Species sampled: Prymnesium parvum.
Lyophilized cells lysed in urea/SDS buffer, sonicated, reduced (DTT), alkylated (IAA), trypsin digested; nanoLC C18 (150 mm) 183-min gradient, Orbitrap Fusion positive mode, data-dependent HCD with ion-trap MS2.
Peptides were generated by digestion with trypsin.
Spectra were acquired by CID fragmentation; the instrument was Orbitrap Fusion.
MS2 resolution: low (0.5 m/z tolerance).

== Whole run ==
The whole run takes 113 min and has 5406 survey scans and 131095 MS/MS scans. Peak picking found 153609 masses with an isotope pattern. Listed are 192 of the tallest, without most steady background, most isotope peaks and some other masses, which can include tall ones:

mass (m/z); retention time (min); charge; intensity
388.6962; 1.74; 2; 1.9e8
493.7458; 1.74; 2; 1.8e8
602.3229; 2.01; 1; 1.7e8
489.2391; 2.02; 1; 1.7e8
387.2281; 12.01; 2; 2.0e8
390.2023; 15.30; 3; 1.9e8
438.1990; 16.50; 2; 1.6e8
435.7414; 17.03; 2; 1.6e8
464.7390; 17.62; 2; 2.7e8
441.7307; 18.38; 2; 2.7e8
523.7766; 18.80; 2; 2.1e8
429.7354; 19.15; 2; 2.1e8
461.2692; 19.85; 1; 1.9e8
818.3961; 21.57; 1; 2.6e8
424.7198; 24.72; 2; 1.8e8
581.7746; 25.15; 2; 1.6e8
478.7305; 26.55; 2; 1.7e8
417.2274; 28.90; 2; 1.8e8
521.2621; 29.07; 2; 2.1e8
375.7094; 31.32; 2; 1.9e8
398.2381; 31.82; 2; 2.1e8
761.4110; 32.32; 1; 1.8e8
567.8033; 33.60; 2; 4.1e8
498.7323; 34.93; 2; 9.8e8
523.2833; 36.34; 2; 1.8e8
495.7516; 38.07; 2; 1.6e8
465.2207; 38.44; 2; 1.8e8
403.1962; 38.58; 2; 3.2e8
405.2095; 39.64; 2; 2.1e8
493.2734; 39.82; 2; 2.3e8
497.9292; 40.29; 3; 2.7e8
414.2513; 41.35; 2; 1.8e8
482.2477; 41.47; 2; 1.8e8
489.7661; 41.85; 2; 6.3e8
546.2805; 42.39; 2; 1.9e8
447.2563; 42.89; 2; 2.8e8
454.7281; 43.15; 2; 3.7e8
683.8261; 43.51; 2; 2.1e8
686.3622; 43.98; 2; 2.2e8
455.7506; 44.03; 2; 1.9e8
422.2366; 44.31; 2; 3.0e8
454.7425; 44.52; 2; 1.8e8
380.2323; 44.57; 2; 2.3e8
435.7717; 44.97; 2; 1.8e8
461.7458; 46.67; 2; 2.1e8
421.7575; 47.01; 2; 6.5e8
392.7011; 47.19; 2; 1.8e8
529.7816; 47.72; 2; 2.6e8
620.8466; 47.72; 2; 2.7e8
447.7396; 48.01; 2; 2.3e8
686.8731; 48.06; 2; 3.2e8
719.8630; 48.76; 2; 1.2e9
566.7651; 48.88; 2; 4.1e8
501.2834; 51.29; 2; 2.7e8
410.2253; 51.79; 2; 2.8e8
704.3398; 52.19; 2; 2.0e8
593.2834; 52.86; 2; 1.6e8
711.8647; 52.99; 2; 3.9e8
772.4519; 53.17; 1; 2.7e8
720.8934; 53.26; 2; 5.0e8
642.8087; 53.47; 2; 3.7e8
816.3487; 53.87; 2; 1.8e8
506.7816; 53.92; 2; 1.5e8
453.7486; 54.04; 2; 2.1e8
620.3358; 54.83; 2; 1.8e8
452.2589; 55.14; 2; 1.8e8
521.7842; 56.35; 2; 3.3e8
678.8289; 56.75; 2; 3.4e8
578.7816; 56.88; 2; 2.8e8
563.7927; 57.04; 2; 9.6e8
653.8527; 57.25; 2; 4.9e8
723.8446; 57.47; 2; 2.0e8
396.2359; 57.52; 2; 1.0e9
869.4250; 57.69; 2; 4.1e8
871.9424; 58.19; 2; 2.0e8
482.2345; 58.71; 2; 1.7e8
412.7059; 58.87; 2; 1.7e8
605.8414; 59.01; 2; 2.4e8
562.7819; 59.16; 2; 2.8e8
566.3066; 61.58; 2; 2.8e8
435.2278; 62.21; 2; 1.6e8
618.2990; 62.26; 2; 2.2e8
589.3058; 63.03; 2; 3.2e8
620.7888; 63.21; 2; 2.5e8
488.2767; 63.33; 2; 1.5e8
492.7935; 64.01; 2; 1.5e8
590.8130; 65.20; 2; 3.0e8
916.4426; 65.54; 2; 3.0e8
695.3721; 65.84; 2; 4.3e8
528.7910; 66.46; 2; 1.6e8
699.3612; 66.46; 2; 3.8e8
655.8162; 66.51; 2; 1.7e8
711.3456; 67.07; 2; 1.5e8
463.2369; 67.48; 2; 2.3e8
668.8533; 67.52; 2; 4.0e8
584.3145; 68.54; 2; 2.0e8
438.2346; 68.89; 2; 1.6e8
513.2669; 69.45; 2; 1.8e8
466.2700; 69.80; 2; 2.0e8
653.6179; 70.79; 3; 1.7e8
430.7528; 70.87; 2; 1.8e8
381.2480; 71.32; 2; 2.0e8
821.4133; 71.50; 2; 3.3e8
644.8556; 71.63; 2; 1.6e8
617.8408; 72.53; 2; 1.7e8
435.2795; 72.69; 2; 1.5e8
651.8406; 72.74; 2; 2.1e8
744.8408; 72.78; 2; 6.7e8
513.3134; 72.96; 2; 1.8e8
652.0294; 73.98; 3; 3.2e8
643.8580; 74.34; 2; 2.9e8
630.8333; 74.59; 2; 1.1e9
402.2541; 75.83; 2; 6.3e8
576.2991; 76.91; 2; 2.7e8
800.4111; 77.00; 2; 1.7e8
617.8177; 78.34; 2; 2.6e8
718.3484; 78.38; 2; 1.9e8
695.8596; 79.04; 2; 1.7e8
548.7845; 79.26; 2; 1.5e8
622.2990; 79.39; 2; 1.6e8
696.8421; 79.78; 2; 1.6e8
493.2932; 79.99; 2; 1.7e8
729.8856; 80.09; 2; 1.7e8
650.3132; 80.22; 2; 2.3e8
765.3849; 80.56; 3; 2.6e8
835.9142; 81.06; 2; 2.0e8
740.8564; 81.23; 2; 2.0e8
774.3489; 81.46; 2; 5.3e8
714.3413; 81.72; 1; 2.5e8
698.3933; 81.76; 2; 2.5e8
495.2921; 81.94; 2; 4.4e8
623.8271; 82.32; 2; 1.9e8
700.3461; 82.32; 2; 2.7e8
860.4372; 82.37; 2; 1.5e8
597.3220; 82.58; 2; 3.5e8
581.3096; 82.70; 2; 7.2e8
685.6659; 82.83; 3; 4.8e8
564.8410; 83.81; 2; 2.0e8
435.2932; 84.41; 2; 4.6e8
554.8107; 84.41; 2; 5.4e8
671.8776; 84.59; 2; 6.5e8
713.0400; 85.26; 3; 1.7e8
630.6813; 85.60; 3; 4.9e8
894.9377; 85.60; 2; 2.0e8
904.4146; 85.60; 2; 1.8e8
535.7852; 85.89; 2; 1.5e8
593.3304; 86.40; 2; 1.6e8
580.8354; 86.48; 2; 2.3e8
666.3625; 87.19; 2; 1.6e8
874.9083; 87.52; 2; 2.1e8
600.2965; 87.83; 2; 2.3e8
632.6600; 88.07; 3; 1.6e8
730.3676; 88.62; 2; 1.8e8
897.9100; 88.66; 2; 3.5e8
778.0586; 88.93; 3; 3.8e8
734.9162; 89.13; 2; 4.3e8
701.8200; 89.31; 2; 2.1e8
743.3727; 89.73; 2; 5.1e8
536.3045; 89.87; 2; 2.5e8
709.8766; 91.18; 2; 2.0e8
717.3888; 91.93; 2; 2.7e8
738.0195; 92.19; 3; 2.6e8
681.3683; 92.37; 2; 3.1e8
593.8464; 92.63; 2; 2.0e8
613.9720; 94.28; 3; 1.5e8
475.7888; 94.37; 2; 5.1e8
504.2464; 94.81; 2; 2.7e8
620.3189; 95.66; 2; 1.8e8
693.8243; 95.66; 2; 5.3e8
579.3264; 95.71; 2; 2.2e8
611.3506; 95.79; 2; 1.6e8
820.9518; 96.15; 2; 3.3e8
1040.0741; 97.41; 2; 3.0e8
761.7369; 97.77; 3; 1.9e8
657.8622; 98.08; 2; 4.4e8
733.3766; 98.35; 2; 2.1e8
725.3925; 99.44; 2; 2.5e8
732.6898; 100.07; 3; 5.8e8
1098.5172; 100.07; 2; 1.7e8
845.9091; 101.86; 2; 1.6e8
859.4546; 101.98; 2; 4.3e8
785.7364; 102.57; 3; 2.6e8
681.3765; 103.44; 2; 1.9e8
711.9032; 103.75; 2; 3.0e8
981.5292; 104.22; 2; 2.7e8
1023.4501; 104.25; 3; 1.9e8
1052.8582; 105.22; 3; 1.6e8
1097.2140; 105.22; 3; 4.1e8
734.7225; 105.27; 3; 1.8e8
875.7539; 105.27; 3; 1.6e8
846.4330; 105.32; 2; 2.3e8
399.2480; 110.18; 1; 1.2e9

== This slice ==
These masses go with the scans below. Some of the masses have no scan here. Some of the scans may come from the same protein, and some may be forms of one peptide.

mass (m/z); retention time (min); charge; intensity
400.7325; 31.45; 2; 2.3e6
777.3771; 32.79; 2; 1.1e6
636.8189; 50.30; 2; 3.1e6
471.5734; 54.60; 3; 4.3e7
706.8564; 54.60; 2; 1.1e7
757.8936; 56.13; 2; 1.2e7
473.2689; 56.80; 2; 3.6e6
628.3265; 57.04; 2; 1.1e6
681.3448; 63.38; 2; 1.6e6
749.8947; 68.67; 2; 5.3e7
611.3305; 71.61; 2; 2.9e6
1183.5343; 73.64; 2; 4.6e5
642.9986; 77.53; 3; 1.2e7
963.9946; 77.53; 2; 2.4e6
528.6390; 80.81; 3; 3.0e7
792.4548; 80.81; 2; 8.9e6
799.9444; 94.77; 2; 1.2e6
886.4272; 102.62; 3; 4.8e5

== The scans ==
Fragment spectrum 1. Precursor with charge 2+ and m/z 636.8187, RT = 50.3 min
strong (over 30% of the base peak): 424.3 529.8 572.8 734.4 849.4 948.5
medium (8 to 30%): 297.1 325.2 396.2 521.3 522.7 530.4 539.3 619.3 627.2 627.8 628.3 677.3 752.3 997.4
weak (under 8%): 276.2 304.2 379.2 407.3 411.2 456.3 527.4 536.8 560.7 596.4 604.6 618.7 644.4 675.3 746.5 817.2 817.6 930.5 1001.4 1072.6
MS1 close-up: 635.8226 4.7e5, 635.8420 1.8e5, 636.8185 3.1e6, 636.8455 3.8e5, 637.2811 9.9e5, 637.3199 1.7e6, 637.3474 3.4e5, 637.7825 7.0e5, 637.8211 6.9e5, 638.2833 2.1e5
Peptide: AGPVVDGGVNMTR [0.99]
Protein: non-specific serine/threonine protein kinase (AB1Y20_015819, A0AB34K1A5)
Identified fragments:
  276.2 y2
  297.1 a4
  325.2 b4
  396.2 a5
  407.3 y3
  424.3 b5
  521.3 y4
  539.3 b6
  572.8 y11^2
  596.4 b7
  627.8 precursor-H2O^2
  677.3 y6
  734.4 y7
  752.3 b9
  849.4 y8
  930.5 y9-H2O
  948.5 y9
  997.4 b11

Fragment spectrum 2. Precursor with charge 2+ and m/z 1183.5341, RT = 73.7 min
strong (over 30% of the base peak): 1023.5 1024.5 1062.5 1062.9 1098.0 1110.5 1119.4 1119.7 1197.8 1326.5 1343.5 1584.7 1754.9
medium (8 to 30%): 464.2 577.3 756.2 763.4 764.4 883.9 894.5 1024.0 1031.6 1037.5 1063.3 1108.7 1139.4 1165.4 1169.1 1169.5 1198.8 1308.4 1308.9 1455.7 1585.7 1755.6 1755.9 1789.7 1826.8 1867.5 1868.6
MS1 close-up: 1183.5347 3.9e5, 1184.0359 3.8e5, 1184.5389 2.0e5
Peptide: GNAPSNAGLEEESSPYGELSTTR [0.99]
Protein: non-specific serine/threonine protein kinase (AB1Y20_015819, A0AB34K1A5)
Identified fragments:
  464.2 y4
  577.3 y5
  763.4 y7
  894.5 b10-NH3
  1023.5 y9
  1062.9 y20^2
  1098.0 y21^2
  1110.5 y10
  1169.5 b12
  1197.8 y11
  1198.8 y11+i
  1326.5 y12
  1343.5 b14
  1455.7 y13
  1584.7 y14
  1754.9 y16
  1789.7 b18

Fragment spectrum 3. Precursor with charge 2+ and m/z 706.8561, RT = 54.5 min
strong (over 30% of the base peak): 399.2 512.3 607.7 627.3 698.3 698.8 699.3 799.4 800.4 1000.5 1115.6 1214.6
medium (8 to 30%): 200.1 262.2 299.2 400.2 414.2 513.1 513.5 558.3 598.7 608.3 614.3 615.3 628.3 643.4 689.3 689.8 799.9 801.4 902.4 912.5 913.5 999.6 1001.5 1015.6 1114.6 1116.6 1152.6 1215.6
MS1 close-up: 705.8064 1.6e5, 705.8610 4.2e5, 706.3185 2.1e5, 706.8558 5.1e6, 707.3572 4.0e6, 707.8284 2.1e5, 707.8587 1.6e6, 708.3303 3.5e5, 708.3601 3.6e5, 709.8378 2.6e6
Peptide: AQVDSLTADLHSR [0.99]
Protein: Citrate synthase (AB1Y20_017497, A0AB34JKF2)
Identified fragments:
  200.1 b2
  262.2 y2
  299.2 b3
  399.2 y3
  400.2 y3+i
  414.2 b4
  512.3 y4
  513.1 y4+i
  558.3 y10^2
  607.7 y11^2
  614.3 b6
  627.3 y5
  698.3 y6
  698.8 precursor-NH3^2
  799.4 y7
  912.5 y8
  999.6 y9
  1114.6 y10

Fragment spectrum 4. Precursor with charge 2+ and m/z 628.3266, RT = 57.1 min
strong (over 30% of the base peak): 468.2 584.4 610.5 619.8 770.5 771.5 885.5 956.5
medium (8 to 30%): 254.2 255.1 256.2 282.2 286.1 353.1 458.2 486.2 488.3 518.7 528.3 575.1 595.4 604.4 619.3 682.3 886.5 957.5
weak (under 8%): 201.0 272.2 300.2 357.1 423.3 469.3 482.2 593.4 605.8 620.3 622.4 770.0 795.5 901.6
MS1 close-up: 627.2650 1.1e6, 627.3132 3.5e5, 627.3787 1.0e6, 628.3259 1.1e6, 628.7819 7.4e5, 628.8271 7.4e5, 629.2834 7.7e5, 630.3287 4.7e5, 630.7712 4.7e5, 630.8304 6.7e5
Peptide: EAVADPNADLIK [0.90]
Protein: Major facilitator superfamily (MFS) profile domain-containing protein (AB1Y20_000569, A0AB34K8D7)
Identified fragments:
  201.0 b2
  272.2 a3
  282.2 b3-H2O
  300.2 b3
  353.1 b4-H2O
  458.2 a5
  468.2 b5-H2O
  469.3 b5-H2O+i
  486.2 b5
  488.3 y4
  528.3 y10^2
  619.8 precursor-H2O^2
  770.5 y7
  771.5 y7+i
  885.5 y8
  886.5 y8+i
  956.5 y9
  957.5 y9+i

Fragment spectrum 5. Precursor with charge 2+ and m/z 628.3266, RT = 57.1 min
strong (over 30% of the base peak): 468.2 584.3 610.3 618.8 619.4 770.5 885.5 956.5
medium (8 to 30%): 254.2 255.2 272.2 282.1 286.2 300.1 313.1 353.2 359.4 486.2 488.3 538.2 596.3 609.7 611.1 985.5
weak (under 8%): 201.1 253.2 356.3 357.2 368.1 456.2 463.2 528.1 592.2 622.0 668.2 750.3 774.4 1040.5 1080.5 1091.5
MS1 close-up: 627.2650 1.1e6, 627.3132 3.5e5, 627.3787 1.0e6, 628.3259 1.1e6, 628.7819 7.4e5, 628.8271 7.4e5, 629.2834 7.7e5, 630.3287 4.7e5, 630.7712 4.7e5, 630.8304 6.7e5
The same precursor as scan 4 and at about the same time. Recurring here: scan 4's b2, b3, b5, y4, y7, y8 and y9.
Peptide: EAVADPNADLIK [0.90]
Protein: Major facilitator superfamily (MFS) profile domain-containing protein (AB1Y20_000569, A0AB34K8D7)
Identified fragments:
  201.1 b2
  272.2 a3
  282.1 b3-H2O
  300.1 b3
  353.2 b4-H2O
  356.3 y3-NH3
  468.2 b5-H2O
  486.2 b5
  488.3 y4
  619.4 precursor-H2O^2
  750.3 b8-H2O
  770.5 y7
  885.5 y8
  956.5 y9
  1091.5 b11-H2O

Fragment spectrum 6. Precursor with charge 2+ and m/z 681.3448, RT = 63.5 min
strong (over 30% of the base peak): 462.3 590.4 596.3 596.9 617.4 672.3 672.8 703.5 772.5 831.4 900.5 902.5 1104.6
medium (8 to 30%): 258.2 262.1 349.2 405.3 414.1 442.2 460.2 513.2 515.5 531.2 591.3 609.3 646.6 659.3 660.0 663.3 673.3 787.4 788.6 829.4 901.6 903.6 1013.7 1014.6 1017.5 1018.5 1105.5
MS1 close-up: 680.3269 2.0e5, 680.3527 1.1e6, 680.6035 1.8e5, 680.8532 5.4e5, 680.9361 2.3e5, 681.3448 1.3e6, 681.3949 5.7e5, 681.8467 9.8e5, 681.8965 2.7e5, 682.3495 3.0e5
Peptide: SGLSDAQIQLSDK [0.99]
Protein: Peptidase M50 domain-containing protein (AB1Y20_015797, A0AB34JYX0)
Identified fragments:
  258.2 b3
  262.1 y2
  349.2 y3
  442.2 b5-H2O
  460.2 b5
  462.3 y4
  513.2 b6-H2O
  531.2 b6
  590.4 y5
  591.3 y5+i
  609.3 y11^2
  659.3 b7
  672.3 precursor-H2O^2
  703.5 y6
  772.5 b8
  831.4 y7
  900.5 b9
  901.6 b9+i
  902.5 y8
  903.6 y8+i
  1013.7 b10
  1014.6 b10+i
  1017.5 y9
  1018.5 y9+i
  1104.6 y10
  1105.5 y10+i

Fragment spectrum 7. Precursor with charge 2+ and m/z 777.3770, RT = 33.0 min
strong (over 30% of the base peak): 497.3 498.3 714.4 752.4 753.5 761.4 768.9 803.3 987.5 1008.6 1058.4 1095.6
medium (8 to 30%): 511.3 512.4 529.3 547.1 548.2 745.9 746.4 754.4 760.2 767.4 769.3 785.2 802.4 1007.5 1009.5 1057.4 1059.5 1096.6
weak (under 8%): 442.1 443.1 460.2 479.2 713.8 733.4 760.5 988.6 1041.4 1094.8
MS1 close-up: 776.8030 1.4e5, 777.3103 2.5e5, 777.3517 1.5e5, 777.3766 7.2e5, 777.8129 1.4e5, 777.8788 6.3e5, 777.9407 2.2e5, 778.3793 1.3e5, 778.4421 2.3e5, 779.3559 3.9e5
Peptide: no peptide assigned

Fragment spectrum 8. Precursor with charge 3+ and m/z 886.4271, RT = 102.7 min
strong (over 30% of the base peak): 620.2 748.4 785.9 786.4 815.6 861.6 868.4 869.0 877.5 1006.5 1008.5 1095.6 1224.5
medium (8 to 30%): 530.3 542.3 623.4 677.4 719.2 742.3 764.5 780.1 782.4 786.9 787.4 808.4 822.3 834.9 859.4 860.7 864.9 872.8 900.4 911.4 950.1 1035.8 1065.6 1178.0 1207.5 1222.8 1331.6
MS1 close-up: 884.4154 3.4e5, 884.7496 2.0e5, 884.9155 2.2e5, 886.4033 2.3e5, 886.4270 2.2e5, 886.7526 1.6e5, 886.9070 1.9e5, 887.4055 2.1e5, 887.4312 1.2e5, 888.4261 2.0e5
Peptide: AAADDADEVAVAQAVLAGHSGDVYSVR [0.90]
Protein: WD40 repeat-containing protein SMU1 (AB1Y20_002497, A0AB34JC03)
Identified fragments:
  623.4 y5
  780.1 y15^2
  782.4 b17-H2O^2
  815.6 y16^2
  864.9 y17^2
  900.4 y18^2
  911.4 b10-H2O
  950.1 y19^2
  1222.8 y24^2

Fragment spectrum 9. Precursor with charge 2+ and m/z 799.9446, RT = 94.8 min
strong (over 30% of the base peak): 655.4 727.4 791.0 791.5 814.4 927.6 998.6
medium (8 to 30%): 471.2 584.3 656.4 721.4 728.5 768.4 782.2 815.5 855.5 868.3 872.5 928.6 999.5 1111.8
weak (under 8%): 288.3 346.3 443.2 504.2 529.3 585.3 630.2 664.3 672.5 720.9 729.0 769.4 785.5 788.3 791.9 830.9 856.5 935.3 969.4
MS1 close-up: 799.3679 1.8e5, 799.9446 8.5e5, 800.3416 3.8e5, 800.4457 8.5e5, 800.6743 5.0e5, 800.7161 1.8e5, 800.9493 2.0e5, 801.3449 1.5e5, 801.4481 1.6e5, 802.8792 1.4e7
Peptide: QPVYLALSPEAAALR [0.99]
Protein: Peptidase M50 domain-containing protein (AB1Y20_015797, A0AB34JYX0)
Identified fragments:
  288.3 y2
  471.2 b4-NH3
  584.3 b5-NH3
  585.3 b5-NH3+i
  630.2 y6
  655.4 b6-NH3
  656.4 b6-NH3+i
  672.5 b6
  727.4 y7
  728.5 y7+i
  768.4 b7-NH3
  769.4 b7-NH3+i
  785.5 b7
  791.0 precursor-H2O^2
  814.4 y8
  815.5 y8+i
  855.5 b8-NH3
  856.5 b8-NH3+i
  872.5 b8
  927.6 y9
  928.6 y9+i
  969.4 b9
  998.6 y10
  999.5 y10+i
  1111.8 y11

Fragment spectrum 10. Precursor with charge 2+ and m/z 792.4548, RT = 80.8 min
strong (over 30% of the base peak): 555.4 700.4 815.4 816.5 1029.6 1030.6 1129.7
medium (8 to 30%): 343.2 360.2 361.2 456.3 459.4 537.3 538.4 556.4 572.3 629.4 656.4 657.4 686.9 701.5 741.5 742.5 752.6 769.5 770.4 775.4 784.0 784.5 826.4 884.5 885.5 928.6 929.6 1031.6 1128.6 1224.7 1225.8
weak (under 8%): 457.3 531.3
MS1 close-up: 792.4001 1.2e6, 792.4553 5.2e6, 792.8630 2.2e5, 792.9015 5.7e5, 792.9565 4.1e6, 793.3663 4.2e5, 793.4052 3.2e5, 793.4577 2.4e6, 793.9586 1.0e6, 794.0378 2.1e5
Peptide: IVDKVTIDQLVGGAR [0.99]
Protein: Citrate synthase (AB1Y20_017497, A0AB34JKF2)
Identified fragments:
  343.2 y4-NH3
  360.2 y4
  456.3 b4
  459.4 y5
  537.3 b5-H2O
  555.4 b5
  572.3 y6
  656.4 b6
  700.4 y7
  741.5 a7
  752.6 b7-NH3
  769.5 b7
  815.4 y8
  884.5 b8
  928.6 y9
  1029.6 y10
  1128.6 y11
  1224.7 b11

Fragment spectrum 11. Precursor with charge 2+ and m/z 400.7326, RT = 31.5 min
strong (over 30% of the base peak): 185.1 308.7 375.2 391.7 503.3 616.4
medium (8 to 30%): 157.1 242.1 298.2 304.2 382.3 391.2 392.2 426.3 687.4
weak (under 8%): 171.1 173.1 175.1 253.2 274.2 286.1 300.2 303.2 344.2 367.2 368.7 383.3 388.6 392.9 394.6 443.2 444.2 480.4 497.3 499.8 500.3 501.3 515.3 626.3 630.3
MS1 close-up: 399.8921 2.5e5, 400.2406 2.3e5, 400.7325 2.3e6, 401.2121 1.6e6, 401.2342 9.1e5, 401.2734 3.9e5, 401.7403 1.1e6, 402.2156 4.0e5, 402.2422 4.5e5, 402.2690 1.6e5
Peptide: LALQAER [0.95]
Protein: Peptidase M50 domain-containing protein (AB1Y20_015797, A0AB34JYX0)
Identified fragments:
  157.1 a2 or y1-H2O
  175.1 y1
  185.1 b2
  286.1 y2-H2O
  298.2 b3
  304.2 y2
  308.7 y5^2
  344.2 y6^2
  375.2 y3
  391.7 precursor-H2O^2
  426.3 b4
  480.4 b5-NH3
  497.3 b5
  503.3 y4
  616.4 y5
  626.3 b6
  687.4 y6

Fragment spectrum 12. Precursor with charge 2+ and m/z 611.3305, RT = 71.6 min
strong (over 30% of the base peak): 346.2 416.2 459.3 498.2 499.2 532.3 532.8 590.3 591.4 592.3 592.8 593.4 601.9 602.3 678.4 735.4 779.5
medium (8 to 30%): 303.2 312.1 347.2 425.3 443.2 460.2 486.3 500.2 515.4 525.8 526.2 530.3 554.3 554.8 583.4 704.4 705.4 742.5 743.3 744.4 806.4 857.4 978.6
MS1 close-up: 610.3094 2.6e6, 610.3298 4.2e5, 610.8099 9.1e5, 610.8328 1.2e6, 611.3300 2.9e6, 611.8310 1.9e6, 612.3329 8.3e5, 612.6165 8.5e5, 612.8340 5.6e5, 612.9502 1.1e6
Peptide: SAGGGLTYVLQR [0.99]
Protein: Peptidase M50 domain-containing protein (AB1Y20_015797, A0AB34JYX0)
Identified fragments:
  303.2 y2
  312.1 b5-H2O
  416.2 y3
  425.3 b6-H2O
  443.2 b6
  515.4 y4
  526.2 b7-H2O
  532.3 y10^2
  602.3 precursor-H2O^2
  678.4 y5
  779.5 y6
  806.4 b9

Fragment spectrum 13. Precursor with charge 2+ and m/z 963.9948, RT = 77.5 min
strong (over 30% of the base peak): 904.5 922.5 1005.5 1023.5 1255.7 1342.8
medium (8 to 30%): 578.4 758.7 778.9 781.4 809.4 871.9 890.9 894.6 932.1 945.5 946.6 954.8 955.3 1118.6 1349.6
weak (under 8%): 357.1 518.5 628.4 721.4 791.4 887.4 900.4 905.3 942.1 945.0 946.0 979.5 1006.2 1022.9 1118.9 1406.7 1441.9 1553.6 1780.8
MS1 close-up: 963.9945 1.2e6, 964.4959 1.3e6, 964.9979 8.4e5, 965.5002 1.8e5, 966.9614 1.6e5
Peptide: LAGEDVSHITPTQGFNIK [0.99]
Protein: ADP-ribosylation factor-like protein 3 (AB1Y20_022692, A0AB34JJJ3)
Identified fragments:
  578.4 y5
  628.4 y11^2
  721.4 y13^2
  778.9 y14^2
  781.4 a8
  791.4 b8-H2O
  809.4 b8
  871.9 y16^2
  887.4 y8-NH3
  890.9 b17^2
  904.5 y8
  922.5 b9
  954.8 precursor-H2O^2
  1005.5 y9
  1023.5 b10
  1118.6 y10
  1255.7 y11
  1342.8 y12
  1349.6 b13
  1406.7 b14
  1441.9 y13
  1553.6 b15
  1780.8 b17

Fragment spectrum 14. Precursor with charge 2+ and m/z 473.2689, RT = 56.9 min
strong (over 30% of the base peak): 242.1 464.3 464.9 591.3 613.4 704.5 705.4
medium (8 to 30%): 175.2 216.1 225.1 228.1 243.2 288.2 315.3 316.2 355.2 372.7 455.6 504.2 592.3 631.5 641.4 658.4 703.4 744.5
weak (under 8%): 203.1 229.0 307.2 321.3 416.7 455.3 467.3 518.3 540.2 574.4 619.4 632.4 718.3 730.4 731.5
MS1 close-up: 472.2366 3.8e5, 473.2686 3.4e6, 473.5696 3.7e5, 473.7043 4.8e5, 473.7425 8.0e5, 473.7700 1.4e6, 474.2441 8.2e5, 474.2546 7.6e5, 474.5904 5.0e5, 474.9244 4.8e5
Peptide: LQLSSELR [0.99]
Protein: Peptidase M50 domain-containing protein (AB1Y20_015797, A0AB34JYX0)
Identified fragments:
  175.2 y1
  225.1 b2-NH3
  242.1 b2
  288.2 y2
  355.2 b3
  416.7 y7^2
  464.3 precursor-H2O^2
  504.2 y4
  574.4 y5-NH3
  591.3 y5
  592.3 y5+i
  641.4 b6-NH3
  658.4 b6
  704.5 y6
  705.4 y6+i

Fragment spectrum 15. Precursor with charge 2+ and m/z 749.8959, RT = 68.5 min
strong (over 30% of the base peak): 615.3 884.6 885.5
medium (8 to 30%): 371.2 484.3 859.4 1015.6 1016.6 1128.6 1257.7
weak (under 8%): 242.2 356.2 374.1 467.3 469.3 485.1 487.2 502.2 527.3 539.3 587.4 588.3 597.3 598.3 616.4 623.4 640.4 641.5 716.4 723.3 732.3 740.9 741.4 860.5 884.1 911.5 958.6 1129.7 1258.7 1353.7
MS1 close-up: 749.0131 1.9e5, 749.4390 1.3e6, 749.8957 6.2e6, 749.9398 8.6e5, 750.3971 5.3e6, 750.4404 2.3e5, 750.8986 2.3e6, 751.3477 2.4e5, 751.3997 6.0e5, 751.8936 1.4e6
Peptide: LQELMPAQQEALK [0.99]
Protein: Citrate synthase (AB1Y20_017497, A0AB34JKF2)
Identified fragments:
  371.2 b3
  467.3 b4-NH3
  484.3 b4
  587.4 a5
  588.3 y5
  597.3 b5-H2O
  615.3 b5
  616.4 b5+i
  716.4 y6
  740.9 precursor-H2O^2
  884.6 y8
  885.5 y8+i
  911.5 b8
  1015.6 y9
  1016.6 y9+i
  1128.6 y10
  1129.7 y10+i
  1257.7 y11
  1258.7 y11+i

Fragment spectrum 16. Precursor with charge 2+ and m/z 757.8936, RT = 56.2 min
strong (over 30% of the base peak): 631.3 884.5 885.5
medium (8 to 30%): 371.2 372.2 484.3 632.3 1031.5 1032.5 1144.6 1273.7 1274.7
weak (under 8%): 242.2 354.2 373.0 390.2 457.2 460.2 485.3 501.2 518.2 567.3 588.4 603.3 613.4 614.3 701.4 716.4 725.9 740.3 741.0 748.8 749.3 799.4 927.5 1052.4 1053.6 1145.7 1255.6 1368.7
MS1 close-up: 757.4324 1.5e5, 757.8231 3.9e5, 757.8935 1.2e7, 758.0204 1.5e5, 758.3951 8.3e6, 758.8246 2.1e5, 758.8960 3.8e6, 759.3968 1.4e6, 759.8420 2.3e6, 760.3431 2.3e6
Against scan 15, the neutral mass is about 16.00 Da heavier. The peaks in common include that scan's b3, b4, y5, y6 and y8. Shifted by that mass: scan 15's b5 to 631.3, b8 to 927.5, y9 to 1031.5, y10 to 1144.6, y11 to 1273.7.
Peptide: LQELM(ox)PAQQEALK [0.99]
Protein: Citrate synthase (AB1Y20_017497, A0AB34JKF2)
Identified fragments:
  354.2 b3-NH3
  371.2 b3
  460.2 y4
  484.3 b4
  485.3 b4+i
  588.4 y5
  603.3 a5
  613.4 b5-H2O
  631.3 b5
  632.3 b5+i
  701.4 y12^2
  716.4 y6
  748.8 precursor-H2O^2
  799.4 b7
  884.5 y8
  885.5 y8+i
  927.5 b8
  1031.5 y9
  1032.5 y9+i
  1144.6 y10
  1145.7 y10+i
  1255.6 b11
  1273.7 y11
  1274.7 y11+i
  1368.7 b12

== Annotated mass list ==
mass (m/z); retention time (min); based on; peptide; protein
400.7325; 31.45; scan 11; LALQAER; Peptidase M50 domain-containing protein (A0AB34JYX0)
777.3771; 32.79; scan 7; not assigned; -
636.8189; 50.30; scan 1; AGPVVDGGVNMTR; non-specific serine/threonine protein kinase (A0AB34K1A5)
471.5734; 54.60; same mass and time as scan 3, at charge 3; AQVDSLTADLHSR; Citrate synthase (A0AB34JKF2)
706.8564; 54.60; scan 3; AQVDSLTADLHSR; Citrate synthase (A0AB34JKF2)
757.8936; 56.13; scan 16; LQELM(ox)PAQQEALK; Citrate synthase (A0AB34JKF2)
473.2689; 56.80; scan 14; LQLSSELR; Peptidase M50 domain-containing protein (A0AB34JYX0)
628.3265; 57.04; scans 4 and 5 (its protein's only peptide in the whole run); EAVADPNADLIK; Major facilitator superfamily (MFS) profile domain-containing protein (A0AB34K8D7) (rests on one peptide)
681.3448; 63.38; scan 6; SGLSDAQIQLSDK; Peptidase M50 domain-containing protein (A0AB34JYX0)
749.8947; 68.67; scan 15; LQELMPAQQEALK; Citrate synthase (A0AB34JKF2)
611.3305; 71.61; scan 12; SAGGGLTYVLQR; Peptidase M50 domain-containing protein (A0AB34JYX0)
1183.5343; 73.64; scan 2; GNAPSNAGLEEESSPYGELSTTR; non-specific serine/threonine protein kinase (A0AB34K1A5)
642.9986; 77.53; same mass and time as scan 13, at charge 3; LAGEDVSHITPTQGFNIK; ADP-ribosylation factor-like protein 3 (A0AB34JJJ3)
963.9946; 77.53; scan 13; LAGEDVSHITPTQGFNIK; ADP-ribosylation factor-like protein 3 (A0AB34JJJ3)
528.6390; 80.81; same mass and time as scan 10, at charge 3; IVDKVTIDQLVGGAR; Citrate synthase (A0AB34JKF2)
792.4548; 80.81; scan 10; IVDKVTIDQLVGGAR; Citrate synthase (A0AB34JKF2)
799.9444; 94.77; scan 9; QPVYLALSPEAAALR; Peptidase M50 domain-containing protein (A0AB34JYX0)
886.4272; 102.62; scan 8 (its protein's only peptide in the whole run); AAADDADEVAVAQAVLAGHSGDVYSVR; WD40 repeat-containing protein SMU1 (A0AB34JC03) (rests on one peptide)

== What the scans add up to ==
- Scans 1 and 2: 2 peptides of non-specific serine/threonine protein kinase (AB1Y20_015819, A0AB34K1A5). These scans cover residues 346-358 and 410-432 of its 601 residues.
- Scans 3, 10, 15 and 16: 3 peptides of Citrate synthase (AB1Y20_017497, A0AB34JKF2). These scans cover residues 38-50, 60-74 and 135-147 of its 474 residues.
- Scans 6, 9, 11, 12 and 14: 5 peptides of Peptidase M50 domain-containing protein (AB1Y20_015797, A0AB34JYX0). These scans cover residues 62-68, 146-170, 218-225 and 250-264 of its 567 residues.